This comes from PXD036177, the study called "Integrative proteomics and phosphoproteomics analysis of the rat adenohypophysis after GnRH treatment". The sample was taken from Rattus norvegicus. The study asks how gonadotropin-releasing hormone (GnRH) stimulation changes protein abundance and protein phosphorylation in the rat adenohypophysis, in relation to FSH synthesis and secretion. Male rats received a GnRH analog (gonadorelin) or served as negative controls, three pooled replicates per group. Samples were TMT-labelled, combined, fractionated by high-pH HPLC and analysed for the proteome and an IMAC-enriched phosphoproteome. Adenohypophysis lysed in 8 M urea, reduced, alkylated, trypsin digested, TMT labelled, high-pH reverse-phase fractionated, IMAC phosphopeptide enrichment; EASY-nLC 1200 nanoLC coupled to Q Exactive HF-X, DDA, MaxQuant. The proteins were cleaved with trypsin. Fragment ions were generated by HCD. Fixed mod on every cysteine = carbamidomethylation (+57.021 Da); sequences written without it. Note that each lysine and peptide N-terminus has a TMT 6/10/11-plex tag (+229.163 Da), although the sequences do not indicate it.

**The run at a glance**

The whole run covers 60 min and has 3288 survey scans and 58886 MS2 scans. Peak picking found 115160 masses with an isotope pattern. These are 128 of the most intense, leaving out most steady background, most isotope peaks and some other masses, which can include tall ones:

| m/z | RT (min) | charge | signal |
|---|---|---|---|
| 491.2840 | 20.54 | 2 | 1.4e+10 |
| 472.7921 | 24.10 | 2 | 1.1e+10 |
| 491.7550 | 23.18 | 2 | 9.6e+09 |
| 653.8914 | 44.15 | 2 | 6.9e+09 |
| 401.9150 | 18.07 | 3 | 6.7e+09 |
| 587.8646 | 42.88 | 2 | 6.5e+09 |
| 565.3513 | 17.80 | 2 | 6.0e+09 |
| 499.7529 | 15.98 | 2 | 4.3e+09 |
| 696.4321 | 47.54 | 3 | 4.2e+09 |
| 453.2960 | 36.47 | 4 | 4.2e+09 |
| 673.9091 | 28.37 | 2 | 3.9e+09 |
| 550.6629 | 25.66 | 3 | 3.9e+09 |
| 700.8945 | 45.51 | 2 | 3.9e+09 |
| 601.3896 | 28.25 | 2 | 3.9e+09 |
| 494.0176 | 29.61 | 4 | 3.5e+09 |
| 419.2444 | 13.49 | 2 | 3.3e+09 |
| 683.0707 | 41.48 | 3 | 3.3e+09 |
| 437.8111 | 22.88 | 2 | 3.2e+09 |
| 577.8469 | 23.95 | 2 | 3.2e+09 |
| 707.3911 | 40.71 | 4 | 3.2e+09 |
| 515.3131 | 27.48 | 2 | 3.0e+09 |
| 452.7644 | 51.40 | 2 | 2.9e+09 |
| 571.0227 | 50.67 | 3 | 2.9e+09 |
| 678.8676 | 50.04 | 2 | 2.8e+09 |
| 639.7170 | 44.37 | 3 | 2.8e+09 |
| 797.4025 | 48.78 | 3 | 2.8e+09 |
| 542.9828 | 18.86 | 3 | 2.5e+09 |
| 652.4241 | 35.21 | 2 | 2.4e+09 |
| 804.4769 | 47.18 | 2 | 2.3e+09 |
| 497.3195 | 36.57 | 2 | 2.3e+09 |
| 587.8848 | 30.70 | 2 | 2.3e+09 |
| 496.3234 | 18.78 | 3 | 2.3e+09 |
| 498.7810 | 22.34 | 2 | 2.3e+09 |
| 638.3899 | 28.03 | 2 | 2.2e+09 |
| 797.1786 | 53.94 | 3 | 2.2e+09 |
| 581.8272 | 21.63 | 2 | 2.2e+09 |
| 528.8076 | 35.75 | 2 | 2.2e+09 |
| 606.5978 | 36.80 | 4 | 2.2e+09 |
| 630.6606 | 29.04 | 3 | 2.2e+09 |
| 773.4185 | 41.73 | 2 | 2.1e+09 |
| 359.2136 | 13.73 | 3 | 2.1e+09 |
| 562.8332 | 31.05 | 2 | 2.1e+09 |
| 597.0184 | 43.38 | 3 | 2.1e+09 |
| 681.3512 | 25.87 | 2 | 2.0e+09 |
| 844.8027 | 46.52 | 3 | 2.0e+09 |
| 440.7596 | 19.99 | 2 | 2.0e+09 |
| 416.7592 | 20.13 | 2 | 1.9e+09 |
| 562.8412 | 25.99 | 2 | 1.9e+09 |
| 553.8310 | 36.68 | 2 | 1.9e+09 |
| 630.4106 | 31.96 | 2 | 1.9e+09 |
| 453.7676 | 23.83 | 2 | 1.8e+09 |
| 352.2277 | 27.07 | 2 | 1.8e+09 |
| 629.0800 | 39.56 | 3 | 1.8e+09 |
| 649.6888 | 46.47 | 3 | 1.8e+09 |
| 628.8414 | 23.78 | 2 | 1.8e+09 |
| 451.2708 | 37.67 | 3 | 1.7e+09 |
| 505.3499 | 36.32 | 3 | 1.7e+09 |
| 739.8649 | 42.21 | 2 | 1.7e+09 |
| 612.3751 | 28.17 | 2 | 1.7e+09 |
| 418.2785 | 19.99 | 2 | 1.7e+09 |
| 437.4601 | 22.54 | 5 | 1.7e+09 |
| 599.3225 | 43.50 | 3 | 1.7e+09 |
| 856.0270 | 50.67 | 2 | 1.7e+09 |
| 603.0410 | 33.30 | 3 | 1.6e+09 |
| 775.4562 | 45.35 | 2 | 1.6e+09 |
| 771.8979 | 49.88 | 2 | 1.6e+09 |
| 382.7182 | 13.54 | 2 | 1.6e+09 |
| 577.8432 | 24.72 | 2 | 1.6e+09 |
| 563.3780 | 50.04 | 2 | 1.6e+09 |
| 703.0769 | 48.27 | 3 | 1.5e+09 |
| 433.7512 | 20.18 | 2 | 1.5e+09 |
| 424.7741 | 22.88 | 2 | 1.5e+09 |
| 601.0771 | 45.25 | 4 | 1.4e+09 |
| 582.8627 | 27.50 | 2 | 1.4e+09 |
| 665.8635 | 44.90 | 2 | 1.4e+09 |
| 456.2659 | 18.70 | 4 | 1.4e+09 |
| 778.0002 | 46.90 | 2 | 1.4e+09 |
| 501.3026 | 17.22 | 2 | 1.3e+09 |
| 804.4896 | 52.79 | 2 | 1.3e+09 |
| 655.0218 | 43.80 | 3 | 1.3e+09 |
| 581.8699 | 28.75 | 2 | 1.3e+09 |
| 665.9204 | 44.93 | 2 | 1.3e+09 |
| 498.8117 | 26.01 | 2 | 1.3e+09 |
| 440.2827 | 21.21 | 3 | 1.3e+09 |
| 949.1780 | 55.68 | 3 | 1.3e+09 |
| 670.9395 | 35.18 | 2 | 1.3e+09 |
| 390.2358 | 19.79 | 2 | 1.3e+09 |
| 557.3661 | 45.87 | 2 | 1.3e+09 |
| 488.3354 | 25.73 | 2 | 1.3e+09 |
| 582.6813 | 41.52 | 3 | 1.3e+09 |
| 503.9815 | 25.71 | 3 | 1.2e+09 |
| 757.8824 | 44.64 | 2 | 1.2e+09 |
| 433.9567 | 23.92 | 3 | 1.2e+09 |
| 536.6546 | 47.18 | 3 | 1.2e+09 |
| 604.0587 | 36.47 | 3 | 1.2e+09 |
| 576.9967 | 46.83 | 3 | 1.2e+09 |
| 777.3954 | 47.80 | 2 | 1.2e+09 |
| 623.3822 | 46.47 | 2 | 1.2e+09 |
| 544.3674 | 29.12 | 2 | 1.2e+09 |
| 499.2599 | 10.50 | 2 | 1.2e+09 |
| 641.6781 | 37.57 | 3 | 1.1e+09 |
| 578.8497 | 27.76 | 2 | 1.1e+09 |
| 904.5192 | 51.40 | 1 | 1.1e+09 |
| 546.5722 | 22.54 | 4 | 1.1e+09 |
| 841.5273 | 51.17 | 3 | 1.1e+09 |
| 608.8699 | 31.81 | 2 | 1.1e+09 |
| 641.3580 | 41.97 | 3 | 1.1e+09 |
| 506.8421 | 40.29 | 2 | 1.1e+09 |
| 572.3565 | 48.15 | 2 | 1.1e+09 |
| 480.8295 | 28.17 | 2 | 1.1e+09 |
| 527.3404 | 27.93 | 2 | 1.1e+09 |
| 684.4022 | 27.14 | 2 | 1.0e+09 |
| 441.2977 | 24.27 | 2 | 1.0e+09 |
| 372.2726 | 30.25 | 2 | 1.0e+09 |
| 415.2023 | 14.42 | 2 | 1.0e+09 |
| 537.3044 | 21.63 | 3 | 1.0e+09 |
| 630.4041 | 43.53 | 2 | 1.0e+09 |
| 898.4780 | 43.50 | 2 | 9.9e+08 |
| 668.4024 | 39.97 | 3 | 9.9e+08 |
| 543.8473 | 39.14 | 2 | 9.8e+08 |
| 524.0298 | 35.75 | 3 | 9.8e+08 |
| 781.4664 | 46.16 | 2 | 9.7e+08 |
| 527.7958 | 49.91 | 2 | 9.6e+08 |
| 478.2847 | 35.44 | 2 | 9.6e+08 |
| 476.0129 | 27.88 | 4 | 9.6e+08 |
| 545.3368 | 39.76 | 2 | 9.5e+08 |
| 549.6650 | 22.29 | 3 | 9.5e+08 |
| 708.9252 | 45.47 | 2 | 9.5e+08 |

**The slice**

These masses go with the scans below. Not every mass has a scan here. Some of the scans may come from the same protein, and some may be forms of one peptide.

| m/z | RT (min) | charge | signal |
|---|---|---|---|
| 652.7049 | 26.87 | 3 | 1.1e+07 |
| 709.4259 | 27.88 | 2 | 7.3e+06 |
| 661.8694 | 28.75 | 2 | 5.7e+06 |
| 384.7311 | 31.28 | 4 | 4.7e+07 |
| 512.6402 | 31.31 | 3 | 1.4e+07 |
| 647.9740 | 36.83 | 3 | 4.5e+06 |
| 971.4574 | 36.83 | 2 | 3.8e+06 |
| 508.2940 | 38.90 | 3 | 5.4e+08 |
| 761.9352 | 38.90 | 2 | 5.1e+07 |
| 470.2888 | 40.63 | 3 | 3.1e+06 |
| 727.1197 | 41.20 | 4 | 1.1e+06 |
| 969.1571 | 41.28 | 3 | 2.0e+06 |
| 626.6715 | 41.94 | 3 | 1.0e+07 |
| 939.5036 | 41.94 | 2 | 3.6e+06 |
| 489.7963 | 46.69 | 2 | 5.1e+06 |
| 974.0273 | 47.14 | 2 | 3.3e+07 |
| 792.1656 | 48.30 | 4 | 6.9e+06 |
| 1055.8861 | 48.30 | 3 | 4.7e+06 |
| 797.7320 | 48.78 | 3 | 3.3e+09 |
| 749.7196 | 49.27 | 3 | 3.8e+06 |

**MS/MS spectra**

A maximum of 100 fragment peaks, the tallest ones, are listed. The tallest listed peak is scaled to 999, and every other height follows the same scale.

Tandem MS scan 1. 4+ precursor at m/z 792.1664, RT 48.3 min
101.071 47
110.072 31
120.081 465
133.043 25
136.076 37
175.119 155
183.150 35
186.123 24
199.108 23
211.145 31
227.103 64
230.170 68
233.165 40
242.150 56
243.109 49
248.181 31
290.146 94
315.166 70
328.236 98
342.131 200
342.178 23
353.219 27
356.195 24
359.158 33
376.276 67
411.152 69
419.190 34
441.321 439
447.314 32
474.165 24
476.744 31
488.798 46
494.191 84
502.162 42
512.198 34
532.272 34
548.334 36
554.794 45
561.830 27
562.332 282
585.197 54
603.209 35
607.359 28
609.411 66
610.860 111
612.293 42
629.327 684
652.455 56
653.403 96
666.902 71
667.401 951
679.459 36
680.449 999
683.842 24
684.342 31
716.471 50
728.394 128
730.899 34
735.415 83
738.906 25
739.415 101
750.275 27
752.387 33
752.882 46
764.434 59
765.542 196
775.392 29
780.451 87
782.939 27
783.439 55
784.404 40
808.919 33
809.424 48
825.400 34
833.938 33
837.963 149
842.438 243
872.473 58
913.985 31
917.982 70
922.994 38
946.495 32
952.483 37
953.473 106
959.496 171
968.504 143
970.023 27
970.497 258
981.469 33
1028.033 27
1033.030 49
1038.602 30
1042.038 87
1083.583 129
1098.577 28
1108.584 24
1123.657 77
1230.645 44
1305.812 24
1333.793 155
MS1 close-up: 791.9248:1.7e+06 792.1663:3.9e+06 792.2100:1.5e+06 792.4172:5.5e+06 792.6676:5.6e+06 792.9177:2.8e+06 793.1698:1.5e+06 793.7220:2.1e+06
Interpretation: EKPYFPIPEDCTFIQNVPLEDR
Probability correct: 0.99
Could also be: none in contention
Assigned peaks:
101.071 Q immonium
120.081 F immonium
133.043 C(cam) immonium
136.076 Y immonium
175.119 y1+
183.150 int(PI-CO)
199.108 int(PE-CO)
211.145 int(PI)
227.103 int(PE)
230.170 tag ion
242.150 int(IQ)
243.109 int(QN)
290.146 y2+
315.166 y5++
342.131 int(PED)
342.178 int(QNV)
356.195 int(IQN)
419.190 y3+
476.744 y8-H2O++
488.798 b4++
502.162 int(PEDC)
532.272 y4+
562.332 b5++
603.209 int(PEDCT)
610.860 b6++
629.327 y5+
667.401 b7++
716.471 b2+
728.394 y6+
750.275 int(PEDCTF)
780.451 b9++
837.963 b10++
842.438 y7+
917.982 b11++
952.483 y8-H2O+
953.473 y8-NH3+
959.496 b12-H2O++
968.504 b12++
970.497 y8+
1033.030 b13-H2O++
1042.038 b13++
1083.583 y9+
1098.577 b14++
1123.657 b5+
1230.645 y10+
1333.793 b7+

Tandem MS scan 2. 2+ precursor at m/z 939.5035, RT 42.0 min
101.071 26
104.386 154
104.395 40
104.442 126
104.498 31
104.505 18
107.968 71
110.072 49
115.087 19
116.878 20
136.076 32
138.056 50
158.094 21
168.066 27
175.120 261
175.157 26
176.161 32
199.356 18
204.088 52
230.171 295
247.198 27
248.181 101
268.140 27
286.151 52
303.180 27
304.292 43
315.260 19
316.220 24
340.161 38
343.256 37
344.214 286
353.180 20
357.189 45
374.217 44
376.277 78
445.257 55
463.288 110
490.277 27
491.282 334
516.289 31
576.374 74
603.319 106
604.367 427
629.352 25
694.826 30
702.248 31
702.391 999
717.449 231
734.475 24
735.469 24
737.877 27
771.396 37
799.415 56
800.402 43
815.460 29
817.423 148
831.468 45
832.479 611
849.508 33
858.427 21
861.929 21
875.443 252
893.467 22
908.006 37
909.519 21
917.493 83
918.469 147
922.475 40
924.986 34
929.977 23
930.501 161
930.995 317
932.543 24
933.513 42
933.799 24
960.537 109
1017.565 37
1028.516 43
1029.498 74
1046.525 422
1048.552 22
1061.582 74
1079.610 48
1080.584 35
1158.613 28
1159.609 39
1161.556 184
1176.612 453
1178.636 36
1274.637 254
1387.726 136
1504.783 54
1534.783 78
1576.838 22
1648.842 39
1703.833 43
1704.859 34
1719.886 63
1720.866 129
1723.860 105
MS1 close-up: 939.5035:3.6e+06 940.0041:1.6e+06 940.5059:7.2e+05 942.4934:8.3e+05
Interpretation: NFILDQTN[Deamidated]VSAAAQR
Probability correct: 0.99
Could also be: none in contention
Assigned peaks:
101.071 Q immonium
158.094 y1-NH3+
175.120 y1+
230.171 tag ion
286.151 y2-NH3+
303.180 y2+
316.220 a1+
344.214 b1+
357.189 y3-NH3+
374.217 y3+
445.257 y4+
463.288 a2+
491.282 b2+
516.289 y5+
576.374 a3+
603.319 y6+
604.367 b3+
702.391 y7+
717.449 b4+
799.415 y8-H2O+
800.402 y8-NH3+
815.460 b5-NH3+
817.423 y8+
832.479 b5+
918.469 y9+
930.501 precursor-H2O++
930.995 precursor-NH3++
932.543 a6+
960.537 b6+
1028.516 y10-H2O+
1029.498 y10-NH3+
1046.525 y10+
1061.582 b7+
1158.613 b8-H2O+
1159.609 b8-H2O+ 13C
1161.556 y11+
1176.612 b8+
1274.637 y12+
1387.726 y13+
1504.783 b12+
1534.783 y14+

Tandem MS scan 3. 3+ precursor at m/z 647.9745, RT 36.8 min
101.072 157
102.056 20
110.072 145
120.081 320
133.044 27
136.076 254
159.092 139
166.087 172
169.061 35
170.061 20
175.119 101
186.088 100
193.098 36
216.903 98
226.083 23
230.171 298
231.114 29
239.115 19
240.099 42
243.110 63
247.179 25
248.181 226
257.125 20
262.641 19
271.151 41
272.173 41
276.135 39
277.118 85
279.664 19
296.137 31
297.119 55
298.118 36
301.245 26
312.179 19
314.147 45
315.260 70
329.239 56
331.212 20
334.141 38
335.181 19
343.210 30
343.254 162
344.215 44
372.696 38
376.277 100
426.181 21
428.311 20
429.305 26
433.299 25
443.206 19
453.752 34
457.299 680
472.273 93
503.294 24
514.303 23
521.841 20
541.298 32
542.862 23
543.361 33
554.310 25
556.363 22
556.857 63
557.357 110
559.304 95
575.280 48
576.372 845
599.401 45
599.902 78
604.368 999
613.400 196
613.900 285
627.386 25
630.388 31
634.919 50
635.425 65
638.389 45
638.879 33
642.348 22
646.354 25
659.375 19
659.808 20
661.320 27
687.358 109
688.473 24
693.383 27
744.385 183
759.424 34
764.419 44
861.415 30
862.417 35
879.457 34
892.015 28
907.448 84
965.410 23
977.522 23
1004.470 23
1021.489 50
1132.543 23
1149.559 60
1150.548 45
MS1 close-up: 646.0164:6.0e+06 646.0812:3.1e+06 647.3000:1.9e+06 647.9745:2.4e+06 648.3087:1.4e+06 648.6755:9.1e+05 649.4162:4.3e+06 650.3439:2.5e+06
Interpretation: NQSQGYNQWQQGQF
Probability correct: 0.99
Could also be: none in contention
Assigned peaks:
101.072 Q immonium
120.081 F immonium
136.076 Y immonium
159.092 W immonium
166.087 y1+
230.171 tag ion
276.135 y2-H2O+
277.118 y2-NH3+
314.147 int(QQG)
334.141 y3-NH3+
344.215 b1+
443.206 int(QWQ)
472.273 b2+
541.298 b3-H2O+
559.304 b3+
687.358 b4+
744.385 b5+
879.457 a6+
907.448 b6+
1004.470 b7-NH3+
1021.489 b7+
1149.559 b8+

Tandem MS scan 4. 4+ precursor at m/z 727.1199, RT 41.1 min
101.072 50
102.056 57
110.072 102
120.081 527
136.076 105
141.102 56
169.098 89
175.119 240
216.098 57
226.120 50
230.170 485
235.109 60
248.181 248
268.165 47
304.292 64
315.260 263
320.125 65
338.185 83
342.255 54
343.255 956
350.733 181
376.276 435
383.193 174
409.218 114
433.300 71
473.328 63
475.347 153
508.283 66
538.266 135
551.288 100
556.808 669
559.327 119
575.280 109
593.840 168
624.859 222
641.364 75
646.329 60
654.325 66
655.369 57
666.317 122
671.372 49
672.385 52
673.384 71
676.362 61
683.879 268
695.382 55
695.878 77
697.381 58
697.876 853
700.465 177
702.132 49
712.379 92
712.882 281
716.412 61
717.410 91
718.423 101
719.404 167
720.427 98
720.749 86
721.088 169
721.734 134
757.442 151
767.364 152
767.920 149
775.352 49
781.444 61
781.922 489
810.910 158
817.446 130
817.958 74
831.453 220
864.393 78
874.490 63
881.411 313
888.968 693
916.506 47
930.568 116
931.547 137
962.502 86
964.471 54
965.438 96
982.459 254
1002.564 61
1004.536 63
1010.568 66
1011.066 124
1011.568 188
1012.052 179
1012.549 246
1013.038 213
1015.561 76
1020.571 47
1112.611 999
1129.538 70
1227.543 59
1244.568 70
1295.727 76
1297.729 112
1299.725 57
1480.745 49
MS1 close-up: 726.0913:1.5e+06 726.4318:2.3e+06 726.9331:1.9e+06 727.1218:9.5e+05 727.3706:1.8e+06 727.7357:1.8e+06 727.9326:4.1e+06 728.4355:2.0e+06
Interpretation: GCGAAEAVRPPVPAVDFTNTQEAYR
Probability correct: 0.99
Could also be: none in contention
Assigned peaks:
101.072 Q immonium
102.056 E immonium
120.081 F immonium
136.076 Y immonium
175.119 y1+
230.170 tag ion
268.165 int(VPA)
338.185 y2+
383.193 int(PAVD)
409.218 y3+
538.266 y4+
551.288 b9++
575.280 b4+
646.329 b5+
654.325 y17+++
666.317 y5+
697.876 b12++
767.364 y6+
775.352 b6+
781.922 b14++
831.453 b15++
864.393 y7-NH3+
881.411 y7+
888.968 b16++
962.502 b17++
965.438 y8-NH3+
982.459 y8+
1013.038 b18++
1129.538 y9+
1227.543 y10-NH3+
1244.568 y10+

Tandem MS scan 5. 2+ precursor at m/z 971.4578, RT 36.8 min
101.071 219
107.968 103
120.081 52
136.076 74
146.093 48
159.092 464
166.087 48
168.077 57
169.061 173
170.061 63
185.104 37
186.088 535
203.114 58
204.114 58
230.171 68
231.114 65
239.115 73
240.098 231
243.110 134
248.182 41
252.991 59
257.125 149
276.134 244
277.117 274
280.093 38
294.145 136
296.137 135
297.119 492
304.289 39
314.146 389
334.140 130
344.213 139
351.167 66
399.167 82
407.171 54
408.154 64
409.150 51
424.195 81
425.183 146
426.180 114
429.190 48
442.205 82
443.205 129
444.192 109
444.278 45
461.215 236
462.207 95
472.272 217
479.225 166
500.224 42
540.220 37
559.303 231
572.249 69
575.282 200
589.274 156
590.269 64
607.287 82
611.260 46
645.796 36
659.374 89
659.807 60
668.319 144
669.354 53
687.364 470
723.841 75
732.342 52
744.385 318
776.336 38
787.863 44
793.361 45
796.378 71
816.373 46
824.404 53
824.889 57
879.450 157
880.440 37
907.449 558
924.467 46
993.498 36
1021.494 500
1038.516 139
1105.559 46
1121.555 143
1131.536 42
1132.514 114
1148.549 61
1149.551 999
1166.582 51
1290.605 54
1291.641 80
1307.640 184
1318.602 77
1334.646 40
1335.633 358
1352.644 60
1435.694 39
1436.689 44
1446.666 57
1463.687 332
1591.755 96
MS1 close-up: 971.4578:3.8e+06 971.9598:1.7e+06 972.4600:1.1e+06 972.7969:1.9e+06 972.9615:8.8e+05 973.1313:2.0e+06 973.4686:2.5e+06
The same neutral mass as scan 3, in a different charge state and at about the same time. Recurring here: scan 3's b2+, b3+, b4+, b5+, b6+, b7+, b8+ and y1+.
Interpretation: NQSQGYNQWQQGQF
Probability correct: 0.99
Could also be: none in contention
Assigned peaks:
101.071 Q immonium
120.081 F immonium
136.076 Y immonium
159.092 W immonium
166.087 y1+
186.088 int(QG)
230.171 tag ion
243.110 int(NQ)
257.125 int(QQ)
276.134 y2-H2O+
277.117 y2-NH3+
294.145 y2+
314.146 int(QQG)
334.140 y3-NH3+
344.213 b1+
351.167 y3+
429.190 int(NQW)
442.205 int(QQGQ)
443.205 int(QWQ)
444.278 a2+
461.215 y4-H2O+
472.272 b2+
479.225 y4+
500.224 int(WQQG)
559.303 b3+
607.287 y5+
669.354 b4-H2O+
687.364 b4+
744.385 b5+
776.336 y6-NH3+
793.361 y6+
879.450 a6+
907.449 b6+
993.498 a7+
1021.494 b7+
1121.555 a8+
1131.536 b8-H2O+
1132.514 b8-NH3+
1149.551 b8+
1307.640 a9+
1318.602 b9-NH3+
1335.633 b9+
1435.694 a10+
1436.689 a10+ 13C
1446.666 b10-NH3+
1463.687 b10+
1591.755 b11+

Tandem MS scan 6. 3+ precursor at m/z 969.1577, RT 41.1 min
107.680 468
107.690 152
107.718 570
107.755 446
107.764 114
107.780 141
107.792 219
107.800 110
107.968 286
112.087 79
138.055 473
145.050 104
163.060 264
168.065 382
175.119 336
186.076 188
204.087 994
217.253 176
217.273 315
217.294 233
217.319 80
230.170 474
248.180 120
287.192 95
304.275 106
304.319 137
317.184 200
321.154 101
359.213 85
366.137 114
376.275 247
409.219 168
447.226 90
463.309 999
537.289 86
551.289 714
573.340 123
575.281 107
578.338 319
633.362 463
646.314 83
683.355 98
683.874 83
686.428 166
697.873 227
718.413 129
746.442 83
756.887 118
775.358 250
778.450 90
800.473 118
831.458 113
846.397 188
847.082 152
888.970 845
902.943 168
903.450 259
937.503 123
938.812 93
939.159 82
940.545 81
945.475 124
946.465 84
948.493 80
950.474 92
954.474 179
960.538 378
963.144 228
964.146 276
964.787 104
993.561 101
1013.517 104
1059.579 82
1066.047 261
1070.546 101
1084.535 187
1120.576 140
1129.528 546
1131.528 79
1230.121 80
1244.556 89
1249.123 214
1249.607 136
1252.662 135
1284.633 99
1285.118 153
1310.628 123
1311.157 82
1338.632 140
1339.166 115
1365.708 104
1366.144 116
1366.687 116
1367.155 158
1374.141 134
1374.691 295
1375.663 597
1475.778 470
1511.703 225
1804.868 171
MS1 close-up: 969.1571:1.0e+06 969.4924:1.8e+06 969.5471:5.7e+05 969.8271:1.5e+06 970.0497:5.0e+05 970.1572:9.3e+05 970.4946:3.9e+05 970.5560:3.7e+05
Same neutral mass as scan 4, at another charge and at about the same time. Recurring here: scan 4's b9++, b12++, b15++, b16++, y1+, y3+, y9+ and y10+.
Interpretation: GCGAAEAVRPPVPAVDFTNTQEAYR
Probability correct: 0.99
Could also be: none in contention
Assigned peaks:
112.087 R-NH3 immonium
175.119 y1+
230.170 tag ion
287.192 b1+
321.154 y2-NH3+
409.219 y3+
447.226 b2+
551.289 b9++
575.281 b4+
646.314 b5+
697.873 b12++
775.358 b6+
831.458 b15++
846.397 b7+
888.970 b16++
902.943 y16++
903.450 y16++ 13C
945.475 b8+
963.144 precursor-H2O+++
1066.047 y19++
1084.535 b9-NH3+
1120.576 b20++
1129.528 y9+
1230.121 y23++
1244.556 y10+
1249.123 b22++
1284.633 b23++
1511.703 y13+
1804.868 y16+

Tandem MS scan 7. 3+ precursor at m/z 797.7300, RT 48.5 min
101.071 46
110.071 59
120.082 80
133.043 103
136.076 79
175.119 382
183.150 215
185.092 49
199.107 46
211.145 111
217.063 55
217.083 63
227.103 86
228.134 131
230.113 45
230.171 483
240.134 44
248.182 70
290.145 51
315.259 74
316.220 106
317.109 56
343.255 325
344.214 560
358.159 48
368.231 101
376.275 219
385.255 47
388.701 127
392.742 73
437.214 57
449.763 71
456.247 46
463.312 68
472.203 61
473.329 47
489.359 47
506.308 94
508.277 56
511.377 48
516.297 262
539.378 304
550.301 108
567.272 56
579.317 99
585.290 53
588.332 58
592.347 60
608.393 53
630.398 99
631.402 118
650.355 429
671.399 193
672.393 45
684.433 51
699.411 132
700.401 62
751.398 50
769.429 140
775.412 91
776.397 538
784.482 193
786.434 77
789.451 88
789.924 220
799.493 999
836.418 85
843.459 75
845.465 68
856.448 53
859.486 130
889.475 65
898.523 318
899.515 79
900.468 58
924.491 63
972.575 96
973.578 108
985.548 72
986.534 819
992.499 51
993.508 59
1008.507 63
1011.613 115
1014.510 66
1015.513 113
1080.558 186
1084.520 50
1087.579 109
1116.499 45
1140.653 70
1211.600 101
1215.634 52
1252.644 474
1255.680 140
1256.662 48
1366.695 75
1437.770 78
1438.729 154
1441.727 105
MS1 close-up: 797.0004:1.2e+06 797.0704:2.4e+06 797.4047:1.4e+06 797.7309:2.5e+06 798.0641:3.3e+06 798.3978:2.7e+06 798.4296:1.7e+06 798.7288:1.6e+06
Interpretation: not identified

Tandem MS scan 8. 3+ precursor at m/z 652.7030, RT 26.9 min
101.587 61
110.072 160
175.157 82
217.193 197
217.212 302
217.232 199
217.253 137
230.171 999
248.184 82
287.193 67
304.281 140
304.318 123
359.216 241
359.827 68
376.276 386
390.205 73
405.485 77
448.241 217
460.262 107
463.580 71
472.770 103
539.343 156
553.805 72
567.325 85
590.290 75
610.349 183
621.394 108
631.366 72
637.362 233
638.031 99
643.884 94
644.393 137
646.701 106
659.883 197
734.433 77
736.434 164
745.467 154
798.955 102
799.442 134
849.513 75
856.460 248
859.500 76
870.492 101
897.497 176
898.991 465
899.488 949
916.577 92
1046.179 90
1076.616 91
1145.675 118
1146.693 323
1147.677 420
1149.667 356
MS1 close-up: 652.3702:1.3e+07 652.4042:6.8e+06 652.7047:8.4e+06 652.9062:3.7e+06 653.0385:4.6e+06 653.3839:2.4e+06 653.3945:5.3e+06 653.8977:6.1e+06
Interpretation: EETCKLVCTK via the M+1 peak
Probability correct: 0.99
Could also be: none in contention
Assigned peaks:
230.171 tag ion
359.216 b1+
376.276 y1+
460.262 a2+
553.805 b5++
610.349 b6++
637.362 y3+
646.701 precursor-NH3+++
659.883 b7++
734.433 y8++
736.434 y4+
798.955 y9++
849.513 y5+

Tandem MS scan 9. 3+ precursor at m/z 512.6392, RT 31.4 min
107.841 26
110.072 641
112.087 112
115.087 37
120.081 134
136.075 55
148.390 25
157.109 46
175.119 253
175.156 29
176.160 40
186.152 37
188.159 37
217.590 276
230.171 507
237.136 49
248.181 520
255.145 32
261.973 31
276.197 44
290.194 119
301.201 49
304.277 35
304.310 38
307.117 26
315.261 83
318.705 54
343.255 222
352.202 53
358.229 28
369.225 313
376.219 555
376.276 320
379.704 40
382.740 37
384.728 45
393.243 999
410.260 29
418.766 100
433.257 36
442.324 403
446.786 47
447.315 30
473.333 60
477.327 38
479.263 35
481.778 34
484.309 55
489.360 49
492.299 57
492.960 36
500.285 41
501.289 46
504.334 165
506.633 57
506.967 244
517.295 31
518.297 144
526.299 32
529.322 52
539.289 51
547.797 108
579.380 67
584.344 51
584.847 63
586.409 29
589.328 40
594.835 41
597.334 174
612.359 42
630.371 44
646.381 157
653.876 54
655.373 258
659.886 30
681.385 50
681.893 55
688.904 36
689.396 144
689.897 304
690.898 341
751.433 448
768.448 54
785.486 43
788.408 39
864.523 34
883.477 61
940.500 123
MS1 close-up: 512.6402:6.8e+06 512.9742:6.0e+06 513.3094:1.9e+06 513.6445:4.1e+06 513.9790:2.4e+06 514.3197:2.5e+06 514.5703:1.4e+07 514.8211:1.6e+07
Interpretation: LVHGDIFRPPR
Probability correct: 0.99
Could also be: none in contention
Assigned peaks:
110.072 H immonium
112.087 R-NH3 immonium
120.081 F immonium
157.109 y1-H2O+
175.119 y1+
230.171 tag ion
237.136 int(VH)
255.145 y2-NH3+
290.194 b3++
315.261 a1+
318.705 b4++
343.255 b1+
352.202 y3-NH3+
369.225 y3+
376.219 b5++
384.728 y6-NH3++
393.243 y6++
442.324 b2+
479.263 y8++
506.633 precursor-H2O+++
506.967 precursor-NH3+++
539.289 y9-NH3++
547.797 y9++
579.380 b3+
584.344 b8++
584.847 b8++ 13C
597.334 y10++
655.373 y5-NH3+
751.433 b5+
768.448 y6-NH3+
785.486 y6+
864.523 b6+
883.477 y7-NH3+
940.500 y8-NH3+

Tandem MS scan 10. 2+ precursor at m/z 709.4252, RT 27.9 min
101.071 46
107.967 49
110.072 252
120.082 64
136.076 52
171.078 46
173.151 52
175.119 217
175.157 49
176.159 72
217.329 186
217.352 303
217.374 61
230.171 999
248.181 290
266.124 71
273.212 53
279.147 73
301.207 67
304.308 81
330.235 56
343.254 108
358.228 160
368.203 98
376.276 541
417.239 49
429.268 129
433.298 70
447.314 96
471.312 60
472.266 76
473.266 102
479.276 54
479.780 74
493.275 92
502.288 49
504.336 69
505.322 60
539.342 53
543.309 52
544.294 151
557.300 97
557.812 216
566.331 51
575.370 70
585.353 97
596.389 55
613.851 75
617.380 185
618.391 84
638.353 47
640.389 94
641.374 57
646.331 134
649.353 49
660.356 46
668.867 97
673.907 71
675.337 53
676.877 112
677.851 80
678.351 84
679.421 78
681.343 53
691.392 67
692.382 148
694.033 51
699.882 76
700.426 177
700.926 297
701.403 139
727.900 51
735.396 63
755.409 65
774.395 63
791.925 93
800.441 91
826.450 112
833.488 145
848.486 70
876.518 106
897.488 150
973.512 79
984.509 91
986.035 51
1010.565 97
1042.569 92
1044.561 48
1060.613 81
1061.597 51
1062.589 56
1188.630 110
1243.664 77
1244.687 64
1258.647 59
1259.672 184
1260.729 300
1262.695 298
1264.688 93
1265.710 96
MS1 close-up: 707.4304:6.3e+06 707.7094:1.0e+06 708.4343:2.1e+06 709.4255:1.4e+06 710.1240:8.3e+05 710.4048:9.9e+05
Interpretation: QNISQLEK
Probability correct: 0.90
Could also be: none in contention
Assigned peaks:
101.071 Q immonium
230.171 tag ion
330.235 a1+
358.228 b1+
376.276 y1+
472.266 b2+
505.322 y2+
585.353 b3+
618.391 y3+
700.426 precursor-H2O++
700.926 precursor-H2O++ 13C
800.441 b5+
833.488 y5+
1042.569 b7+
1060.613 y7+

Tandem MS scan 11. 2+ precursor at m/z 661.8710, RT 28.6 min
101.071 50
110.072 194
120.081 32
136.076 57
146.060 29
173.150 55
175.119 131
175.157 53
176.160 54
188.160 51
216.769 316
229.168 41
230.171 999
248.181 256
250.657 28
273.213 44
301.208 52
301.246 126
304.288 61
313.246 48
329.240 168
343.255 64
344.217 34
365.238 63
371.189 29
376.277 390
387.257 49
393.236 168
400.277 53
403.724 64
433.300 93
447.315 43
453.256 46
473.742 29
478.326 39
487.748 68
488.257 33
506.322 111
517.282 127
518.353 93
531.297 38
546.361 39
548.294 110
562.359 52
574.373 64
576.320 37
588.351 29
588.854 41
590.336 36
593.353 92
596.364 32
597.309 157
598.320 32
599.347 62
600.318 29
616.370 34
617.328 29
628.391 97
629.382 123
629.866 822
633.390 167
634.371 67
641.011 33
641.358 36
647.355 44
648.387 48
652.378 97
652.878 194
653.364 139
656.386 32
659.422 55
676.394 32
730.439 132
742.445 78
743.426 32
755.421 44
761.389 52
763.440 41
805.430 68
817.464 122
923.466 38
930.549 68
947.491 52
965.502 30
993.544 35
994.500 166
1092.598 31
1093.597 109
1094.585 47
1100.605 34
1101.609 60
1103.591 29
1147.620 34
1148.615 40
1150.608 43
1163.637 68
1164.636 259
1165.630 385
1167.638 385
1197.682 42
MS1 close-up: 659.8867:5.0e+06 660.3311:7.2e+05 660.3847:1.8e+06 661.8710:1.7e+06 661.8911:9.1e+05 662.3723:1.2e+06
Interpretation: VACSNWK
Probability correct: 0.90
Could also be: none in contention
Assigned peaks:
230.171 tag ion
301.246 a1+
329.240 b1+
376.277 y1+
400.277 b2+
562.359 y2+
653.364 precursor-NH3++
676.394 y3+
761.389 b5+
763.440 y4+
923.466 y5+
994.500 y6+

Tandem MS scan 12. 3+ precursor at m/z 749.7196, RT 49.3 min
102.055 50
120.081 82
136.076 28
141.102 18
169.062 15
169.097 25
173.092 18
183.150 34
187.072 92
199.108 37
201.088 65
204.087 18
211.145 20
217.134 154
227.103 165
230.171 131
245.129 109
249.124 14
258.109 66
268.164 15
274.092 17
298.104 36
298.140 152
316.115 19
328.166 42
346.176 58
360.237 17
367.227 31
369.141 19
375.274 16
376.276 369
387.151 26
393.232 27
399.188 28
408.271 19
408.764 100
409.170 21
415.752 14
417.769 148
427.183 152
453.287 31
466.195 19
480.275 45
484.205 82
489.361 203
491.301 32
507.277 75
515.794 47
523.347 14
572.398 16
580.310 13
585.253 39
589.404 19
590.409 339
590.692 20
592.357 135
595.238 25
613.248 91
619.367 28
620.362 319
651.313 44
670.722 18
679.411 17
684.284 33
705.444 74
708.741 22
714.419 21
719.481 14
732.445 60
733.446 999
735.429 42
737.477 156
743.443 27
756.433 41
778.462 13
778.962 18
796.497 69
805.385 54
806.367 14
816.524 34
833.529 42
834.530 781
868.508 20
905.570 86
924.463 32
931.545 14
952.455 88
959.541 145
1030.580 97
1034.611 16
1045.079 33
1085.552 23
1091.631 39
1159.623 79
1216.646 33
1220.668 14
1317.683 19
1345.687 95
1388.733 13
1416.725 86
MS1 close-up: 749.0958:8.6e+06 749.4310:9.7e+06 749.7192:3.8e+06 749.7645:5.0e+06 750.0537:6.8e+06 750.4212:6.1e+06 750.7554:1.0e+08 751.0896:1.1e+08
Interpretation: FCNPGFPIGCYITDK
Probability correct: 0.90
Could also be: none in contention
Assigned peaks:
120.081 F immonium
136.076 Y immonium
230.171 tag ion
376.276 y1+
491.301 y2+
592.357 y3+
651.313 b3+
705.444 y4+
805.385 b5+
868.508 y5+
924.463 a6+
952.455 b6+
1085.552 y7+

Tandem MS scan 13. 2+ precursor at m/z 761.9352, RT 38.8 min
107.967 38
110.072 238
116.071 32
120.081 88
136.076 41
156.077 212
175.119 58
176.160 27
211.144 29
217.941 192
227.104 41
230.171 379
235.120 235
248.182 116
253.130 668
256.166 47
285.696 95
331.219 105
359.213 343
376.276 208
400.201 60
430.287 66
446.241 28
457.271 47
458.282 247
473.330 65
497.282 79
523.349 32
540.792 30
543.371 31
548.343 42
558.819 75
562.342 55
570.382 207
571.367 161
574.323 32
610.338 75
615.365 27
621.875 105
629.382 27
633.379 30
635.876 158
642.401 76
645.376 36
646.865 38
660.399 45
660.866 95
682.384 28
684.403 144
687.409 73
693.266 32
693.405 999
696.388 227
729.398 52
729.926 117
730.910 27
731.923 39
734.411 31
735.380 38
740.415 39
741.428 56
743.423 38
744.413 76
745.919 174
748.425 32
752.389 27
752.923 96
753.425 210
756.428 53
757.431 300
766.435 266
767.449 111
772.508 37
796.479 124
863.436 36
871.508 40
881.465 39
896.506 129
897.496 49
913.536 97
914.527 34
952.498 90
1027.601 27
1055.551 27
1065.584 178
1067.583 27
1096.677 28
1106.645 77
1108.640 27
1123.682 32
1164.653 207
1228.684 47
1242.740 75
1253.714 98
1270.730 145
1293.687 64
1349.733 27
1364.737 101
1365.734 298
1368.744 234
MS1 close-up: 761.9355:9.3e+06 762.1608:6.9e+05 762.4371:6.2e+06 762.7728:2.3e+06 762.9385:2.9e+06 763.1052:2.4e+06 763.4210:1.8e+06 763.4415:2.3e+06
Interpretation: EVLADRPLFPH
Probability correct: 0.99
Could also be: none in contention
Assigned peaks:
110.072 H immonium
120.081 F immonium
156.077 y1+
211.144 int(PL)
230.171 tag ion
235.120 y2-H2O+
253.130 y2+
331.219 a1+
359.213 b1+
400.201 y3+
430.287 a2+
457.271 b6++
458.282 b2+
497.282 b7-NH3++
543.371 a3+
562.342 b8++
571.367 b3+
574.323 y10-NH3++
610.338 y5+
635.876 b9++
642.401 b4+
684.403 b10++
752.923 precursor-H2O++
753.425 precursor-NH3++
757.431 b5+
766.435 y6+
881.465 y7+
896.506 b6-NH3+
913.536 b6+
952.498 y8+
1065.584 y9+
1106.645 b8-NH3+
1123.682 b8+
1164.653 y10+
1242.740 a9+
1253.714 b9-NH3+
1270.730 b9+

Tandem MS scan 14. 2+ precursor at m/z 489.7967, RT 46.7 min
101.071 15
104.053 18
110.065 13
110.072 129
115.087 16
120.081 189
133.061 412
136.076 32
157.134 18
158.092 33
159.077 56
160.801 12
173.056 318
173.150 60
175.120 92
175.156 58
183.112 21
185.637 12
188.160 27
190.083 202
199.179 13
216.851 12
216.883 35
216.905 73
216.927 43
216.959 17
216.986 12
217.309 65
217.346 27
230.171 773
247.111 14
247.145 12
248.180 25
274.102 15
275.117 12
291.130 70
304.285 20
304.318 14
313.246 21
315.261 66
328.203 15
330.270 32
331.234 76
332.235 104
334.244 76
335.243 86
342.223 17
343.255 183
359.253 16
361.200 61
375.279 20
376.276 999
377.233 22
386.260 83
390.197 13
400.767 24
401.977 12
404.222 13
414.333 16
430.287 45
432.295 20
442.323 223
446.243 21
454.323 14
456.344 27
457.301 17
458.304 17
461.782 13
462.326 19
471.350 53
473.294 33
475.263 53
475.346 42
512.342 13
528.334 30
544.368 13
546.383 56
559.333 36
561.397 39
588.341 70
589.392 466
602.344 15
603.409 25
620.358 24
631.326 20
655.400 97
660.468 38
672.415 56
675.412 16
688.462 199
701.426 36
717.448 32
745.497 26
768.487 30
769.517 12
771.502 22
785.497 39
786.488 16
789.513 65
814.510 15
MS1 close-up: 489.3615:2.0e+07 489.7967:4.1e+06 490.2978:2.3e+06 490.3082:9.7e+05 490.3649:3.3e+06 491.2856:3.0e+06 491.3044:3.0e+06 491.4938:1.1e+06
Interpretation: IVFVTGN
Probability correct: 0.98
Could also be: none in contention
Assigned peaks:
120.081 F immonium
133.061 y1+
173.056 y2-NH3+
190.083 y2+
230.171 tag ion
274.102 y3-NH3+
291.130 y3+
315.261 a1+
343.255 b1+
390.197 y4+
414.333 a2+
442.323 b2+
561.397 a3+
589.392 b3+
660.468 a4+
688.462 b4+
771.502 b5-H2O+
789.513 b5+

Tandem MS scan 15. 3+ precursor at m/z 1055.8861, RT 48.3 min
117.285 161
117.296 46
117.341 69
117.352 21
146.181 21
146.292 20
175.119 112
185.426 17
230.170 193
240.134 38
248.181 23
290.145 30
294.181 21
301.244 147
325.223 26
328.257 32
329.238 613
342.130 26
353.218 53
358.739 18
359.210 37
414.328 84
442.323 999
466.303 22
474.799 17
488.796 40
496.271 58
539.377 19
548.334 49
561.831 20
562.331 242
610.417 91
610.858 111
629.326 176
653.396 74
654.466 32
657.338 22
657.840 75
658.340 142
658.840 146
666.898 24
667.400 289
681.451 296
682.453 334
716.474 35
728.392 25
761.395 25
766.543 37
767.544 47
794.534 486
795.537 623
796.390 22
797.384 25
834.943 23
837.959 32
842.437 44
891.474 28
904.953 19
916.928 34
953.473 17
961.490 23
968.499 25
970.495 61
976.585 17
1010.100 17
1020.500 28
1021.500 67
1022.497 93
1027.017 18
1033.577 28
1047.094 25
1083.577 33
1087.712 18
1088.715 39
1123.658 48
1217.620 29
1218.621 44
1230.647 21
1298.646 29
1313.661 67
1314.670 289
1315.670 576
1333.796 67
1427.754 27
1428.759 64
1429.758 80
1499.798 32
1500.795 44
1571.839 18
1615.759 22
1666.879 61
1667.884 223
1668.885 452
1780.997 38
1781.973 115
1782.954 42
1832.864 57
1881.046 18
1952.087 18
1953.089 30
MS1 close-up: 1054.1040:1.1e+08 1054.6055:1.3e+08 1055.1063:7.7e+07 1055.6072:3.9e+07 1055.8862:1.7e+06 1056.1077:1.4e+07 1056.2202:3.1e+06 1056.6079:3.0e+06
Same neutral mass as scan 1, in a different charge state and at about the same time. Recurring here: that scan's y1+, y2+, y5+, y6+, y7+, y8+, y9+ and y10+.
Interpretation: EKPYFPIPEDCTFIQNVPLEDR
Probability correct: 0.99
Could also be: none in contention
Assigned peaks:
175.119 y1+
230.170 tag ion
290.145 y2+
342.130 int(PED)
358.739 b2++
359.210 b1+
488.796 b4++
562.331 b5++
610.858 b6++
629.326 y5+
657.840 y11-NH3++
667.400 b7++
716.474 b2+
728.392 y6+
837.959 b10++
842.437 y7+
916.928 y15++
953.473 y8-NH3+
968.499 b12++
970.495 y8+
976.585 b4+
1083.577 y9+
1123.658 b5+
1230.647 y10+
1314.670 y11-NH3+
1333.796 b7+
1429.758 b20-H2O++
1832.864 y15+

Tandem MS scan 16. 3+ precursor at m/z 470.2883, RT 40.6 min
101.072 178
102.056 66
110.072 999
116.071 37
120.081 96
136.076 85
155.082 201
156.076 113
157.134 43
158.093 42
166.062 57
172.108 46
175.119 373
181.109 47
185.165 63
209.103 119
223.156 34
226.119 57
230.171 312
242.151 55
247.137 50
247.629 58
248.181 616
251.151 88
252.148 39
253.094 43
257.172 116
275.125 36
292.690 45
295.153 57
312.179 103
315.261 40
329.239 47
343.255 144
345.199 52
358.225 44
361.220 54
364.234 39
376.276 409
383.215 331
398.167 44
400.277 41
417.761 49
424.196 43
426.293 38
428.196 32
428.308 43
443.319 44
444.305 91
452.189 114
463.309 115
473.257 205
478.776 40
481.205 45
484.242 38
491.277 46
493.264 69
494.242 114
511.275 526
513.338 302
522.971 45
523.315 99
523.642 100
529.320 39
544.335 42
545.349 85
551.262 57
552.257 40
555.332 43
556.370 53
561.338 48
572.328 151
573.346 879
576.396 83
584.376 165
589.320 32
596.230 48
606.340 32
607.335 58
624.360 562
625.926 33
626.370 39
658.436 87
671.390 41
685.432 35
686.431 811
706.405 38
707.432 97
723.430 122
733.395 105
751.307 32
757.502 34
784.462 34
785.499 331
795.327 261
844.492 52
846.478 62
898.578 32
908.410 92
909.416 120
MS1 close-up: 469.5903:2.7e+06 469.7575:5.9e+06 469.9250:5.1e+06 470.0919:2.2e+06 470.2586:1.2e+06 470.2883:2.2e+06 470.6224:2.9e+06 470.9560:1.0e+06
Interpretation: LTELVLQAHR
Probability correct: 0.99
Could also be: none in contention
Assigned peaks:
101.072 Q immonium
102.056 E immonium
110.072 H immonium
158.093 y1-NH3+
175.119 y1+
181.109 int(AH-CO)
209.103 int(AH)
230.171 tag ion
242.151 int(LQ)
247.629 y4-NH3++
295.153 y2-NH3+
312.179 y2+
315.261 a1+
343.255 b1+
383.215 y3+
426.293 b2-H2O+
444.305 b2+
493.264 y4-H2O+
511.275 y4+
545.349 a3+
555.332 b3-H2O+
573.346 b3+
607.335 y5-NH3+
624.360 y5+
658.436 a4+
686.431 b4+
706.405 y6-NH3+
723.430 y6+
757.502 a5+
785.499 b5+
898.578 b6+

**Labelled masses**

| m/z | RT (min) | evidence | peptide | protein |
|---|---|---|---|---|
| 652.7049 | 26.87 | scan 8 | EETCKLVCTK via the M+1 peak | Tm9sf2 |
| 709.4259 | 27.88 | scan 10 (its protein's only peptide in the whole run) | QNISQLEK | Maco1 (rests on one peptide) |
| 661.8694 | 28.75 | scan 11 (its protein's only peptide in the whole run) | VACSNWK | Chst14 (rests on one peptide) |
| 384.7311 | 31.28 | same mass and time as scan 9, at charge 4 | LVHGDIFRPPR | Tm9sf2 |
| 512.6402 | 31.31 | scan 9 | LVHGDIFRPPR | Tm9sf2 |
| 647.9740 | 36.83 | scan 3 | NQSQGYNQWQQGQF | Hnrnpu |
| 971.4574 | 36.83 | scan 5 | NQSQGYNQWQQGQF | Hnrnpu |
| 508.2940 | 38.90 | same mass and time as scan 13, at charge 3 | EVLADRPLFPH | Hnrnpu |
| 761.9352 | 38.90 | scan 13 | EVLADRPLFPH | Hnrnpu |
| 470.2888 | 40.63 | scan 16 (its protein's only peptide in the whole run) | LTELVLQAHR | Rab15 (rests on one peptide) |
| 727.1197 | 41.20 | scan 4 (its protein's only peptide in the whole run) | GCGAAEAVRPPVPAVDFTNTQEAYR | Prodh (rests on one peptide) |
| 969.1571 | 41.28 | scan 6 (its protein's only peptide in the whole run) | GCGAAEAVRPPVPAVDFTNTQEAYR | Prodh (rests on one peptide) |
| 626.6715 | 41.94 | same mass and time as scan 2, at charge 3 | NFILDQTN[Deamidated]VSAAAQR | Hnrnpu |
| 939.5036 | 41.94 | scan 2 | NFILDQTN[Deamidated]VSAAAQR | Hnrnpu |
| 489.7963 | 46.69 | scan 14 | IVFVTGN | Itpa |
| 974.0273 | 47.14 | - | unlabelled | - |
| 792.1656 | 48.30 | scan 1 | EKPYFPIPEDCTFIQNVPLEDR | Hnrnpu |
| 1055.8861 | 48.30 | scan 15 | EKPYFPIPEDCTFIQNVPLEDR | Hnrnpu |
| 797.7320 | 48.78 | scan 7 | unlabelled | - |
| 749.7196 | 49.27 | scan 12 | FCNPGFPIGCYITDK | Tm9sf2 |

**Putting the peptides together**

- Scans 1, 2, 3, 5, 13 and 15: 4 peptides of Heterogeneous nuclear ribonucleoprotein U (Hnrnpu, Q6IMY8). These scans cover residues 411-421, 437-458, 550-564 and 770-783 of its 798 residues.
- Scans 8, 9 and 12: 3 peptides of Transmembrane 9 superfamily member 2 (Tm9sf2, Q66HG5). These scans cover residues 117-126, 173-187 and 350-360 of its 663 residues.